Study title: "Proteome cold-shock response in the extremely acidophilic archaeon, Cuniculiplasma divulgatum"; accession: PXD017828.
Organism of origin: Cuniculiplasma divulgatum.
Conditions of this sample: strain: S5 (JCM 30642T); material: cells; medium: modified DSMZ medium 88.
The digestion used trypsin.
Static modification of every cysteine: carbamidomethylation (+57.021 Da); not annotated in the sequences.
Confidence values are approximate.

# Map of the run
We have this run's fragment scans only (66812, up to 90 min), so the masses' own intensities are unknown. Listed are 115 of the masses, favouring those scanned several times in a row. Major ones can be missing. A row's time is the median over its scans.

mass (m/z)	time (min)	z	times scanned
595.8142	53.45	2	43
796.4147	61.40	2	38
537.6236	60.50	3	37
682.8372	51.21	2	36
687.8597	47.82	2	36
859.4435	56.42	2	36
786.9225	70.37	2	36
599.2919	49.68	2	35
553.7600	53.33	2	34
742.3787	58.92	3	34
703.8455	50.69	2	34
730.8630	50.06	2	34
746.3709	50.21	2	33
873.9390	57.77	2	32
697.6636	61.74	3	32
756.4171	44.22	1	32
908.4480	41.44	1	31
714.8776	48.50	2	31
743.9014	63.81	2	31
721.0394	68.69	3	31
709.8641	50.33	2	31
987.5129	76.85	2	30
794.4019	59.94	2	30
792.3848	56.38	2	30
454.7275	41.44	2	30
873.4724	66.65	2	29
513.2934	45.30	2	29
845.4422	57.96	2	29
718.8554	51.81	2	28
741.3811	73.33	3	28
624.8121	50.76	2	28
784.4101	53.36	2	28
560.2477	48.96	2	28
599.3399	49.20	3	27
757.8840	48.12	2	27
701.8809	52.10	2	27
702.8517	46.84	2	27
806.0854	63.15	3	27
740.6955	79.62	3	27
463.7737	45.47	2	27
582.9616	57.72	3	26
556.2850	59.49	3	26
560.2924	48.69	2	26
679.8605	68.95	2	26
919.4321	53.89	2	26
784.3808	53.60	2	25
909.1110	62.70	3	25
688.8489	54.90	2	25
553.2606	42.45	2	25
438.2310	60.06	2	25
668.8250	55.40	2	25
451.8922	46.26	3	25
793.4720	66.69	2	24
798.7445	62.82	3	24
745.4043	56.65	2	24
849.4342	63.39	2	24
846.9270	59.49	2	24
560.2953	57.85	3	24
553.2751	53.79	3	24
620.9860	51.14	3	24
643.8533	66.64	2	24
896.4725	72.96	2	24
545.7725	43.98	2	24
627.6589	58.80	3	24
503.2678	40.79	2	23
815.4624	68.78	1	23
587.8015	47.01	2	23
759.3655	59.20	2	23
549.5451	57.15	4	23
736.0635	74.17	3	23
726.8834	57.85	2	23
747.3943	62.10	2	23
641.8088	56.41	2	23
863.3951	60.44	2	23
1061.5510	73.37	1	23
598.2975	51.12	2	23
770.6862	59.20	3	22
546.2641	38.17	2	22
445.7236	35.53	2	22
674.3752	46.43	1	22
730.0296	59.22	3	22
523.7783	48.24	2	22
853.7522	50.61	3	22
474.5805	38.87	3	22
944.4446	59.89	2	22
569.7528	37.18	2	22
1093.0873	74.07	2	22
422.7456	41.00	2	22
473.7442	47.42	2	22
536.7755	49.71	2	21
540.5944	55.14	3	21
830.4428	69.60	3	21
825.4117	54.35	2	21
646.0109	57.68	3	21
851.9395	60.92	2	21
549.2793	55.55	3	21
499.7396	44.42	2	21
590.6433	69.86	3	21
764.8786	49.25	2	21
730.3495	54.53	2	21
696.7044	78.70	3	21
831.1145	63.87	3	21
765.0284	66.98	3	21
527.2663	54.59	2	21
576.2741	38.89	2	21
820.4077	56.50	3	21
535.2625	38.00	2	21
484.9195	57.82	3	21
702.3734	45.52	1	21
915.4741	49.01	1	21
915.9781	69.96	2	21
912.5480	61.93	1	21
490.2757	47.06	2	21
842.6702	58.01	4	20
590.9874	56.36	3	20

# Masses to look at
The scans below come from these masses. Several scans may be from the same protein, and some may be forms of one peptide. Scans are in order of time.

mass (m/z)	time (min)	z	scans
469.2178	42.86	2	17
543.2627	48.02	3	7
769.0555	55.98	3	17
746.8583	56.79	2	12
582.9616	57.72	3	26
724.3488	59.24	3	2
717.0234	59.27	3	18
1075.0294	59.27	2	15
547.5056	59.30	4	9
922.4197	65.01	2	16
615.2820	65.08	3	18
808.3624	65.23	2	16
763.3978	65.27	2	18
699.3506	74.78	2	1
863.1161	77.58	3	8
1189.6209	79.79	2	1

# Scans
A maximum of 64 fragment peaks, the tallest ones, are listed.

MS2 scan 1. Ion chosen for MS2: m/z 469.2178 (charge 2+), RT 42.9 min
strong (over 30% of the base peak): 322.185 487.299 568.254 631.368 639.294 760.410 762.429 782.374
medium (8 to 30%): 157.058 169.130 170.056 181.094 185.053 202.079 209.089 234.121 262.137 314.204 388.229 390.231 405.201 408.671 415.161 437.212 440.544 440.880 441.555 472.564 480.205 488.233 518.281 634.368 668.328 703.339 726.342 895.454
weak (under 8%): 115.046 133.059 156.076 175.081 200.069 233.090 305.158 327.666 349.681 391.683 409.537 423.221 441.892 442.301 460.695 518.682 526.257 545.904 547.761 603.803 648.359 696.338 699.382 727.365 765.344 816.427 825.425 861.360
Fragment assignments: {"y_2 +FR": 322.185, "y_3 +D": 437.212, "y_4 +M": 568.254, "y_5 +A": 639.294, "b_2 +SN": 202.079, "y_2-NH3": 305.158, "b_2-NH3": 185.053, "parent-NH3²⁺": 460.695, "internal PAMD": 415.161}
Assignment: SNPAMDFR (strong)
Source protein: propanoyl-CoA C-acyltransferase (CPM_1362, A0A1R4A864)

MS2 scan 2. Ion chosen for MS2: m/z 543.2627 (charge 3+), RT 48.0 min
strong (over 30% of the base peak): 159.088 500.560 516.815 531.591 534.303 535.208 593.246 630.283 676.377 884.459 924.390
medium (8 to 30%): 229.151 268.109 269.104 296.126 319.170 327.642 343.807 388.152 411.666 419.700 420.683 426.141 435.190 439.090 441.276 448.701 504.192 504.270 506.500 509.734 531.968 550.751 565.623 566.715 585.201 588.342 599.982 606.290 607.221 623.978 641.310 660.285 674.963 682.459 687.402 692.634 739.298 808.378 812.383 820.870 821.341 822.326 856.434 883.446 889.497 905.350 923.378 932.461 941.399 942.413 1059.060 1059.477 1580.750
Fragment assignments: {"y_5": 588.342, "y_6 +V": 687.402, "y_8 +TT": 889.497, "b_2 +HM": 269.104, "b_4 +HE": 535.208, "b_4²⁺": 268.109, "b_6 +FG": 739.298, "b_7²⁺ +T": 420.683, "b_8 +T": 941.399, "b_3-H2O": 388.152, "b_7-H2O": 822.326, "b_7-H2O²⁺": 411.666, "b_8-H2O": 923.378}
Assignment: HMHEFGTTVEQLAK (strong)
Source protein: propanoyl-CoA C-acyltransferase (CPM_1362, A0A1R4A864)

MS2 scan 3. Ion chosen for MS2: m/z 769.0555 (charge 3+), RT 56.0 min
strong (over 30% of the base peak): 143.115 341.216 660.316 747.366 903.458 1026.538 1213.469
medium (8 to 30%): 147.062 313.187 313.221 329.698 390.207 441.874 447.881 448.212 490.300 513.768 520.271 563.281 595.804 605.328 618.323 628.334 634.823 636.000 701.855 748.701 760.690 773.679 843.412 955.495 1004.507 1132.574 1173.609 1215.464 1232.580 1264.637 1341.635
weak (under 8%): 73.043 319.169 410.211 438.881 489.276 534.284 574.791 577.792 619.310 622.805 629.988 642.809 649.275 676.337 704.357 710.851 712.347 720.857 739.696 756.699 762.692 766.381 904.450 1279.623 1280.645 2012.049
Fragment assignments: {"y_3 +SGR": 319.169, "y_4 +A": 390.207, "y_5 +V": 489.276, "y_6 +E": 618.323, "y_7 +E": 747.366, "y_9 +GV": 903.458, "y_10 +T": 1004.507, "y_11 +Q": 1132.574, "y_12 +F": 1279.623, "b_11": 955.495, "b_12 +A": 1026.538, "b_12²⁺": 513.768, "b_13 +F": 1173.609, "b_15²⁺ +QT": 701.855, "b_14-NH3²⁺": 642.809}
Assignment: RVEGGGATGGLAFQTGVEEVASGR (strong)
Source protein: propanoyl-CoA C-acyltransferase (CPM_1362, A0A1R4A864)

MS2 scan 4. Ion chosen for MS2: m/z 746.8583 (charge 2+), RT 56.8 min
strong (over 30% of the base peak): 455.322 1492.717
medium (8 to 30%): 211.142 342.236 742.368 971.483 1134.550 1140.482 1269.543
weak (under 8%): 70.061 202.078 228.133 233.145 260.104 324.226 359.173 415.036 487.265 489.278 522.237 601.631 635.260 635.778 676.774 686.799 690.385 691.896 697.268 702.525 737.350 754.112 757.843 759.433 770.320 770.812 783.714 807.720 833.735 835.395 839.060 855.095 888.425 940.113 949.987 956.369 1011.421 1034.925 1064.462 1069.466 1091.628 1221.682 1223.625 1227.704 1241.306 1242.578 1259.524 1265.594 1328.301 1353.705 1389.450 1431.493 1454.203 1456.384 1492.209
Fragment assignments: {"y_9": 971.483, "y_10 +Y": 1134.550, "y_11 +M": 1265.594, "b_2 +NL": 228.133, "b_3 +M": 359.173, "b_4 +Y": 522.237, "y_7-NH3": 742.368, "parent": 1492.717}
Assignment: NLMYPDEVDAIGR (strong)
Source protein: Probable RNA 2'-phosphotransferase (kptA, A0A1R4A9E4)

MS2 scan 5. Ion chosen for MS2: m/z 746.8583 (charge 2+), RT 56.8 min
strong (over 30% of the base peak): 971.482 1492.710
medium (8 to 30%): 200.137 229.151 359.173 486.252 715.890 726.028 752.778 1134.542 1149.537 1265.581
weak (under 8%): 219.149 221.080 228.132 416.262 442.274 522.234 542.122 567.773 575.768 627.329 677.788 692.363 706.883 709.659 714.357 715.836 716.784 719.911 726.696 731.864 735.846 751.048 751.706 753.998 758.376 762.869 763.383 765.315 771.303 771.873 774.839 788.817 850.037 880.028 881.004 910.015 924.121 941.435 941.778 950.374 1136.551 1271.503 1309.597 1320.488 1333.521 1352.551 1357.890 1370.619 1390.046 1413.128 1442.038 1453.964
Same precursor as scan 4 and at about the same time. Recurring here: that scan's b_2, b_3, b_4, y_9, y_10 and y_11.
Fragment assignments: {"y_4": 416.262, "y_9": 971.482, "y_9²⁺": 486.252, "y_10 +Y": 1134.542, "y_10²⁺": 567.773, "y_11 +M": 1265.581, "b_2 +NL": 228.132, "b_3 +M": 359.173, "b_4 +Y": 522.234, "a_2": 200.137, "parent": 1492.710}
Assignment: NLMYPDEVDAIGR (strong)
Source protein: Probable RNA 2'-phosphotransferase (kptA, A0A1R4A9E4)

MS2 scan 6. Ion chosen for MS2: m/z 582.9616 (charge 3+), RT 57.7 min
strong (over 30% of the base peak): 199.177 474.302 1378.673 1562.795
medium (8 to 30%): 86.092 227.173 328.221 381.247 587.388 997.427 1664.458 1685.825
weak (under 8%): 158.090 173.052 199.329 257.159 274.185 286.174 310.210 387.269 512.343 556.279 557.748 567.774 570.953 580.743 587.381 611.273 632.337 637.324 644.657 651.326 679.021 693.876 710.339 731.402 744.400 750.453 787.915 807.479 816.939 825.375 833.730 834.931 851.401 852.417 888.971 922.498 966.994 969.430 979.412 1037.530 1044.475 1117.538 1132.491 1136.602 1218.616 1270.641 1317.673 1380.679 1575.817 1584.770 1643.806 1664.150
Fragment assignments: none made
Assignment: unknown
Part of the spectrum fits: DGSTLHVDNGYISLVR (3+), giving y_3 387.269, y_4 474.302, y_5 587.388, y_6 750.453, b_8 825.375

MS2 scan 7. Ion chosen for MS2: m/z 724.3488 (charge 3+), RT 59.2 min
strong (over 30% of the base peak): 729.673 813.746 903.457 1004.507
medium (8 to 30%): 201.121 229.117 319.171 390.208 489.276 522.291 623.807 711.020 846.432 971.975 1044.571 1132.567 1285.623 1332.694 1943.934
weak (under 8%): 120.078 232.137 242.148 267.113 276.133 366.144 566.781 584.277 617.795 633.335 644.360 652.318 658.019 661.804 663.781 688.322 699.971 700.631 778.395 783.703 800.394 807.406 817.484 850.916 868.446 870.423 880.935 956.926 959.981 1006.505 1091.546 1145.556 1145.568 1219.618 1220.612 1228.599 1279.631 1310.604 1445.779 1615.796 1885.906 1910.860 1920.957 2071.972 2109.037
Fragment assignments: none made
Assignment: not identified

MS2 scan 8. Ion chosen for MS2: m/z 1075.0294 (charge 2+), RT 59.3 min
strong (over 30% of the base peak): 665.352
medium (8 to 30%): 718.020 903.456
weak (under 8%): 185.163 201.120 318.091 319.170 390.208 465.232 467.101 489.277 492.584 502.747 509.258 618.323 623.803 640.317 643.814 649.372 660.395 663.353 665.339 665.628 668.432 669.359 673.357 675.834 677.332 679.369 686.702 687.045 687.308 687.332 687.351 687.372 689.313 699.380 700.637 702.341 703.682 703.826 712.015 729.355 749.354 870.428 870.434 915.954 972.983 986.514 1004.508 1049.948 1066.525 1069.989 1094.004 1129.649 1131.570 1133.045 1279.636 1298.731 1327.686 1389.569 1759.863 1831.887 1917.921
Against scan 3, this peptide measures about 156.10 Da lighter. The peaks in common include scan 3's y_3, y_4, y_5, y_6, y_9, y_10 and y_12. Moved by the same mass: scan 3's b_12 to 870.434 (b_11 here).
Fragment assignments: {"y_3 +SGR": 319.170, "y_4 +A": 390.208, "y_5 +V": 489.277, "y_6 +E": 618.323, "y_9 +GVE": 903.456, "y_10 +T": 1004.508, "y_12 +FQ": 1279.636, "y_12²⁺": 640.317, "y_13²⁺ +A": 675.834, "b_11": 870.434, "b_19": 1759.863, "b_21 +AS": 1917.921, "y_7-H2O": 729.355, "a_2": 201.120, "parent-NH3²⁺": 1066.525}
Assignment: VEGGGATGGLAFQTGVEEVASGR (strong)
Source protein: propanoyl-CoA C-acyltransferase (CPM_1362, A0A1R4A864)

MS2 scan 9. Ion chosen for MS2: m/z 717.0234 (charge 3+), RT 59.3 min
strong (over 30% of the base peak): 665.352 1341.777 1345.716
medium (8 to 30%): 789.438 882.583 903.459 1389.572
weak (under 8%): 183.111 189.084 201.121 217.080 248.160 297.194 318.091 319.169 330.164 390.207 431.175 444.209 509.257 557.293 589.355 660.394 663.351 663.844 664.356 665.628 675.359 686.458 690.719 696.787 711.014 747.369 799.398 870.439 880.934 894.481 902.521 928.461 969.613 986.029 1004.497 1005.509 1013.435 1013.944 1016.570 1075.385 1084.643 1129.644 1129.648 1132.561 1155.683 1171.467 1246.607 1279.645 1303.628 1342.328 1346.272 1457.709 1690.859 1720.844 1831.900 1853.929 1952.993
The same neutral mass as scan 8, at another charge and at about the same time. The peaks in common include that scan's b_11, y_3, y_4, y_9, y_10 and y_12.
Fragment assignments: {"y_3 +SGR": 319.169, "y_4 +A": 390.207, "y_7 +EEV": 747.369, "y_9 +GV": 903.459, "y_10 +T": 1004.497, "y_11 +Q": 1132.561, "y_12 +F": 1279.645, "b_10": 799.398, "b_11 +A": 870.439, "b_14 +FQT": 1246.607, "b_15 +G": 1303.628, "a_2": 201.121, "parent-H2O³⁺": 711.014}
Assignment: VEGGGATGGLAFQTGVEEVASGR (strong)
Source protein: propanoyl-CoA C-acyltransferase (CPM_1362, A0A1R4A864)

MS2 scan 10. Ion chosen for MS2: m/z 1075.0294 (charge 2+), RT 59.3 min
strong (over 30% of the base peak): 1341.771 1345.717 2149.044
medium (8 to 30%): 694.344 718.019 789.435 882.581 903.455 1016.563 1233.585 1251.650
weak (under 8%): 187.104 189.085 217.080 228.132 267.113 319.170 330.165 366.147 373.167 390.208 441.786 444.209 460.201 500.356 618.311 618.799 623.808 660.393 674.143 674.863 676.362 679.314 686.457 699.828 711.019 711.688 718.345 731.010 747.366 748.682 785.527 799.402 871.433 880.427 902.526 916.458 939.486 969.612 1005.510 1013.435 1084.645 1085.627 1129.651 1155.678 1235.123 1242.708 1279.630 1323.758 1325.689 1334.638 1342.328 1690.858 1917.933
Same precursor as scan 8 and at about the same time. Recurring here: that scan's b_21, y_3, y_4, y_6, y_9 and y_12.
Fragment assignments: {"y_3 +SGR": 319.170, "y_4 +A": 390.208, "y_6 +EV": 618.311, "y_7 +E": 747.366, "y_9 +GV": 903.455, "y_12 +FQT": 1279.630, "b_10": 799.402, "b_21": 1917.933, "parent": 2149.044}
Assignment: VEGGGATGGLAFQTGVEEVASGR (strong)
Source protein: propanoyl-CoA C-acyltransferase (CPM_1362, A0A1R4A864)

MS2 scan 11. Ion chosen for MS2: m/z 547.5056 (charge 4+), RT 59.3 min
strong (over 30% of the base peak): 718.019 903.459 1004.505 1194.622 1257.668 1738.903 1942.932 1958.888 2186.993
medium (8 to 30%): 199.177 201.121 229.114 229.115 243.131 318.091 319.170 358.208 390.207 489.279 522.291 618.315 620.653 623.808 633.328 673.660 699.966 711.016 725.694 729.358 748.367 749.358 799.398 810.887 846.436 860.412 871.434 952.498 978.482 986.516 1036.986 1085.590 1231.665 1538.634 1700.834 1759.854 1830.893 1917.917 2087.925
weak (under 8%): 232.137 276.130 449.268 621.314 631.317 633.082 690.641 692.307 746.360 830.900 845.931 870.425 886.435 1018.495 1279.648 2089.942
Fragment assignments: none made
Assignment: unidentified

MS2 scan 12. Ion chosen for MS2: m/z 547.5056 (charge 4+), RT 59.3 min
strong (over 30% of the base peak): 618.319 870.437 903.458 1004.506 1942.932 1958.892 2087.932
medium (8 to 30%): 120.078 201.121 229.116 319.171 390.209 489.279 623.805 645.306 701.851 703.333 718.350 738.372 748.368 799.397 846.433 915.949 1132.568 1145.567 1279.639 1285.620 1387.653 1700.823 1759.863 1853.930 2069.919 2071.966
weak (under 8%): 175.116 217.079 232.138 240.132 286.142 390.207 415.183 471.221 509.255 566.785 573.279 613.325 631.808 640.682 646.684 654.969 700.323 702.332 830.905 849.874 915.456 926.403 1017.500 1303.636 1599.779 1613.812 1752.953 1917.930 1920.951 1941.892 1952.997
Fragment assignments: none made
Assignment: unassigned

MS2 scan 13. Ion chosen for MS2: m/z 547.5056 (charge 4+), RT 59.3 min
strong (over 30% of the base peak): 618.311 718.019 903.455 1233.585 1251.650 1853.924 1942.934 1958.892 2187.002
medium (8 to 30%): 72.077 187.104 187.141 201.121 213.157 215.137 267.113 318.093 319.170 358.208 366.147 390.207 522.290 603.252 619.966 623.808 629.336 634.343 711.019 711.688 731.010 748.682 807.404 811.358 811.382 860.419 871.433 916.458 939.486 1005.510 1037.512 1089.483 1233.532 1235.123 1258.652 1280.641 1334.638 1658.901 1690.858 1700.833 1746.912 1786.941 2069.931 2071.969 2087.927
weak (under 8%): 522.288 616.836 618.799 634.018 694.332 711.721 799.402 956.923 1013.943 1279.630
Fragment assignments: none made
Assignment: none found

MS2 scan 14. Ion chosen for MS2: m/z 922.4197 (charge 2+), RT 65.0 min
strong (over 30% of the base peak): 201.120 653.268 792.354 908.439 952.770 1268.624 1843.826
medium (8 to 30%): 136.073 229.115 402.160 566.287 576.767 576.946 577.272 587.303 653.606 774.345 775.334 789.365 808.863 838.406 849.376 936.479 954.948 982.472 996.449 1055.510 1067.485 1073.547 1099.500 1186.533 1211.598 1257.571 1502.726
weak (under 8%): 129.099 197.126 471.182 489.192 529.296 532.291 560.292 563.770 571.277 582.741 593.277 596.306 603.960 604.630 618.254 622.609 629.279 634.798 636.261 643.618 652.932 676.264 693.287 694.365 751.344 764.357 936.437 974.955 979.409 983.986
Fragment assignments: {"y_4": 587.303, "y_6 +SD": 789.365, "y_7 +F": 936.437, "y_8 +Y": 1099.500, "y_9 +S": 1186.533, "y_10 +A": 1257.571, "b_2 +DI": 229.115, "a_2": 201.120, "parent": 1843.826}
Assignment: DIDGSVASYFSDHFQR (strong)
Source protein: propanoyl-CoA C-acyltransferase (CPM_1362, A0A1R4A864)

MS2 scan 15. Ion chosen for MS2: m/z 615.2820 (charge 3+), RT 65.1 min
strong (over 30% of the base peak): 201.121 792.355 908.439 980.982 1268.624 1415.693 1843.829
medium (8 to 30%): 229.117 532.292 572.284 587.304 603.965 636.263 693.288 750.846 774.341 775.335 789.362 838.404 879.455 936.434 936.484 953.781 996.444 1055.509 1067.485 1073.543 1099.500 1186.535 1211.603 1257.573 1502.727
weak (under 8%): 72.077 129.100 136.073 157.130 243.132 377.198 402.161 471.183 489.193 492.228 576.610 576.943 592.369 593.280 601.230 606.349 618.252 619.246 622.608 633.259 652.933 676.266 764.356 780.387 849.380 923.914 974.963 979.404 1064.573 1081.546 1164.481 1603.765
The same neutral mass as scan 14, at another charge and at about the same time. Shared peaks include scan 14's b_2, y_4, y_6, y_7, y_8, y_9 and y_10.
Fragment assignments: {"y_4": 587.304, "y_6 +SD": 789.362, "y_7 +F": 936.434, "y_8 +Y": 1099.500, "y_9 +S": 1186.535, "y_10 +A": 1257.573, "y_13²⁺ +GSV": 750.846, "b_2 +DI": 229.117, "a_2": 201.121, "parent": 1843.829, "Imm-Y": 136.073}
Assignment: DIDGSVASYFSDHFQR (very strong)
Source protein: propanoyl-CoA C-acyltransferase (CPM_1362, A0A1R4A864)

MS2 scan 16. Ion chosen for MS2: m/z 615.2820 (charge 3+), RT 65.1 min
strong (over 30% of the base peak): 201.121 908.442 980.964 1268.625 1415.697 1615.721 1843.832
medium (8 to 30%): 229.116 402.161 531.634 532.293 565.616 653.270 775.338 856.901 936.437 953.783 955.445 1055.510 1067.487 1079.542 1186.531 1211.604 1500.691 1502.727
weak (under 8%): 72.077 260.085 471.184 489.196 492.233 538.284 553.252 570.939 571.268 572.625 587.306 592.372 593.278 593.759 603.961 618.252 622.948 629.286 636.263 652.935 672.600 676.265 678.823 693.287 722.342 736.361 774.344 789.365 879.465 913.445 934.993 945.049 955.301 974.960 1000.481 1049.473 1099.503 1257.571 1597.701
Same precursor as scan 15 and at about the same time. The peaks in common include that scan's b_2, y_4, y_6, y_7, y_8, y_9 and y_10.
Fragment assignments: {"y_4": 587.306, "y_6 +SD": 789.365, "y_7 +F": 936.437, "y_8 +Y": 1099.503, "y_9 +S": 1186.531, "y_10 +A": 1257.571, "y_10²⁺": 629.286, "y_11²⁺ +V": 678.823, "y_12²⁺ +S": 722.342, "y_13 +G": 1500.691, "y_14 +D": 1615.721, "b_2 +DI": 229.116, "y_14-H2O": 1597.701, "a_2": 201.121, "parent": 1843.832}
Assignment: DIDGSVASYFSDHFQR (very strong)
Source protein: propanoyl-CoA C-acyltransferase (CPM_1362, A0A1R4A864)

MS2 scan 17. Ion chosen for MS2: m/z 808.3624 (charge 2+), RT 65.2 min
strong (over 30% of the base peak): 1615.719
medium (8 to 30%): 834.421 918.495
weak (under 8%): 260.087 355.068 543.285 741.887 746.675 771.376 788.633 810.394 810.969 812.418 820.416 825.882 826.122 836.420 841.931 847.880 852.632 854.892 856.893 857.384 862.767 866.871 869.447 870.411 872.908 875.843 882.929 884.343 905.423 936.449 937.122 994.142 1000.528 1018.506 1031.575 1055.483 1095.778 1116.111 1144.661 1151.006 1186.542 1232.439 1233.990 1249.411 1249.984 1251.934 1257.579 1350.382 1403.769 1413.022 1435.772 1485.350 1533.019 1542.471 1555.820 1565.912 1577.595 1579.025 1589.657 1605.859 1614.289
Fragment assignments: {"y_7": 936.449, "y_9 +SY": 1186.542, "y_10 +A": 1257.579, "b_3 +DGS": 260.087, "parent": 1615.719}
Assignment: DGSVASYFSDHFQR (weak)
Source protein: propanoyl-CoA C-acyltransferase (CPM_1362, A0A1R4A864), if the peptide is right

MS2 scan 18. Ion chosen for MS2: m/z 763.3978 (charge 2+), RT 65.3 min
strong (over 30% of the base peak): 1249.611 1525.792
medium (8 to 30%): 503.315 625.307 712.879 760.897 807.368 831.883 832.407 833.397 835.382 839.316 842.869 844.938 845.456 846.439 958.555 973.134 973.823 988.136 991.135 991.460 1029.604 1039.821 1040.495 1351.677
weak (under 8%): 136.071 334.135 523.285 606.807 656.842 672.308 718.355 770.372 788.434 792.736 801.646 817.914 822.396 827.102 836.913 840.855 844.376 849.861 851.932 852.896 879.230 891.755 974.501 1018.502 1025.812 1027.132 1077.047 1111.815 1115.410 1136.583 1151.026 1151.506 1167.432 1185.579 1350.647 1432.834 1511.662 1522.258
Fragment assignments: {"y_5": 503.315, "y_9": 958.555, "y_10 +A": 1029.604, "b_3 +AFD": 334.135, "parent": 1525.792}
Assignment: AFDYALNDIGISVK (strong)
Source protein: propanoyl-CoA C-acyltransferase (CPM_1362, A0A1R4A864)

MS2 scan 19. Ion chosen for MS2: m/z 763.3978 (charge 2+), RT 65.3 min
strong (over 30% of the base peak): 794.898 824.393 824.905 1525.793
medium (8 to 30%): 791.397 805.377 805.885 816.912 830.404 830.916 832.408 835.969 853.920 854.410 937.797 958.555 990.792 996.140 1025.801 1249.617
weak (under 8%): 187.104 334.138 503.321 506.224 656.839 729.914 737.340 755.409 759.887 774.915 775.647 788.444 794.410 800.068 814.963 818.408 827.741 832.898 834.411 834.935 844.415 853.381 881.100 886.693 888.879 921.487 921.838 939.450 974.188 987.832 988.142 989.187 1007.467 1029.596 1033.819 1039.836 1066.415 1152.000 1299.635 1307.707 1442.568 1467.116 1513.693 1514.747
The same precursor as scan 18 and at about the same time. Recurring here: that scan's b_3, y_5, y_9 and y_10.
Fragment assignments: {"y_5": 503.321, "y_9": 958.555, "y_10 +A": 1029.596, "y_12 +DY": 1307.707, "b_3 +AFD": 334.138, "parent": 1525.793}
Assignment: AFDYALNDIGISVK (strong)
Source protein: propanoyl-CoA C-acyltransferase (CPM_1362, A0A1R4A864)

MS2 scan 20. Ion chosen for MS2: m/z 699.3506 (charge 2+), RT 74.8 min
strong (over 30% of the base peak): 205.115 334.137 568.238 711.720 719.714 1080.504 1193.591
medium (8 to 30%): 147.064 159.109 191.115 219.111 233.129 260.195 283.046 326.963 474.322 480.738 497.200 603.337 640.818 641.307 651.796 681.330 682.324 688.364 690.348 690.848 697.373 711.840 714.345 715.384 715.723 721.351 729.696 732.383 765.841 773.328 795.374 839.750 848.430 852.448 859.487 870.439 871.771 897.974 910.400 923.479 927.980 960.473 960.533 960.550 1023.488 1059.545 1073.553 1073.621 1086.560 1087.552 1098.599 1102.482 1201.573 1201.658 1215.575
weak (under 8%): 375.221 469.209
Fragment assignments: {"y_2 +SV": 205.115, "y_4 +GI": 375.221, "y_6 +DI": 603.337, "b_2 +AF": 219.111, "b_3 +D": 334.137, "b_4 +Y": 497.200, "b_5 +A": 568.238, "b_6 +L": 681.330, "b_7 +N": 795.374, "b_8 +D": 910.400, "b_9 +I": 1023.488, "b_10 +G": 1080.504, "b_11 +I": 1193.591, "a_2": 191.115, "a_4": 469.209, "parent-H2O²⁺": 690.348, "parent-NH3²⁺": 690.848}
Assignment: AFDYALNDIGISV (very strong)
Source protein: propanoyl-CoA C-acyltransferase (CPM_1362, A0A1R4A864)

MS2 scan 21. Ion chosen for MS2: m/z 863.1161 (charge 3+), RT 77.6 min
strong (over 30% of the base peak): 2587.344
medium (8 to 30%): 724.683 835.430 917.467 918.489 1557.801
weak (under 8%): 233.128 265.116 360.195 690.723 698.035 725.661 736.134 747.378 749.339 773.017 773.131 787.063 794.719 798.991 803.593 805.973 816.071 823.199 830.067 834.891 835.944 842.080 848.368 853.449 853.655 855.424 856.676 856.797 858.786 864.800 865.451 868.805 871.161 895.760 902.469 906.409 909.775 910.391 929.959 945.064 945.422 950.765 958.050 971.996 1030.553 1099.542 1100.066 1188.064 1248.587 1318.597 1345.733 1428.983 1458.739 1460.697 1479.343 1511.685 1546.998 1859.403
Fragment assignments: {"y_8": 917.467, "y_9 +I": 1030.553, "b_2 +TY": 265.116, "b_11": 1248.587, "b_13 +PL": 1458.739, "b_14 +V": 1557.801, "b_15²⁺ +I": 835.944, "parent": 2587.344}
Assignment: TYVTGLFHVDDPLVIGINTDELR (strong)
Source protein: Probable RNA 2'-phosphotransferase (kptA, A0A1R4A9E4)

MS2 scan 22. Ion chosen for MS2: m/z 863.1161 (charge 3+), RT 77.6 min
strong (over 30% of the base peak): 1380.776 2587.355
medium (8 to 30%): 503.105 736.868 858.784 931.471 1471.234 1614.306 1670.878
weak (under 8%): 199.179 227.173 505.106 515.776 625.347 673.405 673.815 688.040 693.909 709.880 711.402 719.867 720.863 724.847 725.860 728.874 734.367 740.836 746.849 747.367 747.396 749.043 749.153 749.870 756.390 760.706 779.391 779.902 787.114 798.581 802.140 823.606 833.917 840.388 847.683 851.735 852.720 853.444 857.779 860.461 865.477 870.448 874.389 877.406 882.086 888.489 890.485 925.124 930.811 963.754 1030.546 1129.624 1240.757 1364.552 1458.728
Fragment assignments: {"y_6": 747.367, "y_7 +I": 860.461, "y_9 +IG": 1030.546, "y_9²⁺": 515.776, "y_10 +V": 1129.624, "b_13": 1458.728, "b_14²⁺ +V": 779.391, "b_15 +I": 1670.878, "b_13-H2O²⁺": 720.863, "parent": 2587.355}
Assignment: TYVTGLFHVDDPLVIGINTDELR (weak)
Source protein: Probable RNA 2'-phosphotransferase (kptA, A0A1R4A9E4), if the peptide is right

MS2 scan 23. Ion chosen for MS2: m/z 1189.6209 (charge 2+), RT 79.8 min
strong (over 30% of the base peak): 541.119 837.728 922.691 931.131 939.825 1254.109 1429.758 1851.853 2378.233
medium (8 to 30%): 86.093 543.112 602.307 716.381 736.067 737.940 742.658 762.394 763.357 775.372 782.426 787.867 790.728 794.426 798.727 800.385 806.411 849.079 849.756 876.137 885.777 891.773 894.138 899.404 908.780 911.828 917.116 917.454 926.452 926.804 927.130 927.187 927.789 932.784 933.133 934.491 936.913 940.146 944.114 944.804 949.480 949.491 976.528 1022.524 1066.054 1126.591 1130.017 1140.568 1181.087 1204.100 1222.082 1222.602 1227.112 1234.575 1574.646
Fragment assignments: {"y_12": 1429.758, "b_8": 949.491, "parent-NH3²⁺": 1181.087, "parent": 2378.233}
Assignment: EVYLTTEIPPEFILSIEQEK (weak)
Source protein: Probable RNA 2'-phosphotransferase (kptA, A0A1R4A9E4), if the peptide is right

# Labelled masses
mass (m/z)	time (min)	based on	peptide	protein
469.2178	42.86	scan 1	SNPAMDFR	propanoyl-CoA C-acyltransferase (A0A1R4A864)
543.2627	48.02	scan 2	HMHEFGTTVEQLAK	propanoyl-CoA C-acyltransferase (A0A1R4A864)
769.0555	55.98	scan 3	RVEGGGATGGLAFQTGVEEVASGR	propanoyl-CoA C-acyltransferase (A0A1R4A864)
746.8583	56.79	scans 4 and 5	NLMYPDEVDAIGR	kptA
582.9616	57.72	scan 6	not assigned	-
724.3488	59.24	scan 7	not assigned	-
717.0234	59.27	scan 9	VEGGGATGGLAFQTGVEEVASGR	propanoyl-CoA C-acyltransferase (A0A1R4A864)
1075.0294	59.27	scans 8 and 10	VEGGGATGGLAFQTGVEEVASGR	propanoyl-CoA C-acyltransferase (A0A1R4A864)
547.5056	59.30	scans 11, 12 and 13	not assigned	-
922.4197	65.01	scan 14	DIDGSVASYFSDHFQR	propanoyl-CoA C-acyltransferase (A0A1R4A864)
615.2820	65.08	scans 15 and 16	DIDGSVASYFSDHFQR	propanoyl-CoA C-acyltransferase (A0A1R4A864)
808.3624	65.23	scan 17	DGSVASYFSDHFQR (only a guess)	propanoyl-CoA C-acyltransferase (A0A1R4A864), if the peptide is right
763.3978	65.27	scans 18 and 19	AFDYALNDIGISVK	propanoyl-CoA C-acyltransferase (A0A1R4A864)
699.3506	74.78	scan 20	AFDYALNDIGISV	propanoyl-CoA C-acyltransferase (A0A1R4A864)
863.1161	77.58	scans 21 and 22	TYVTGLFHVDDPLVIGINTDELR	kptA
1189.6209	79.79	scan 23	EVYLTTEIPPEFILSIEQEK (uncertain)	kptA, if the peptide is right

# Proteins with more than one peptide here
- Scans 1, 2, 3, 8, 9, 10, 14, 15, 16, 18, 19 and 20: 7 peptides of propanoyl-CoA C-acyltransferase (CPM_1362, A0A1R4A864). These scans cover residues 21-28, 34-63, 84-107 and 158-171 of its 420 residues. Scan 17 may belong here too.
- Scans 4, 5 and 21: 2 peptides of Probable RNA 2'-phosphotransferase (kptA, A0A1R4A9E4). These scans cover residues 28-40 and 165-187 of its 248 residues. Scans 22 and 23 may belong here too.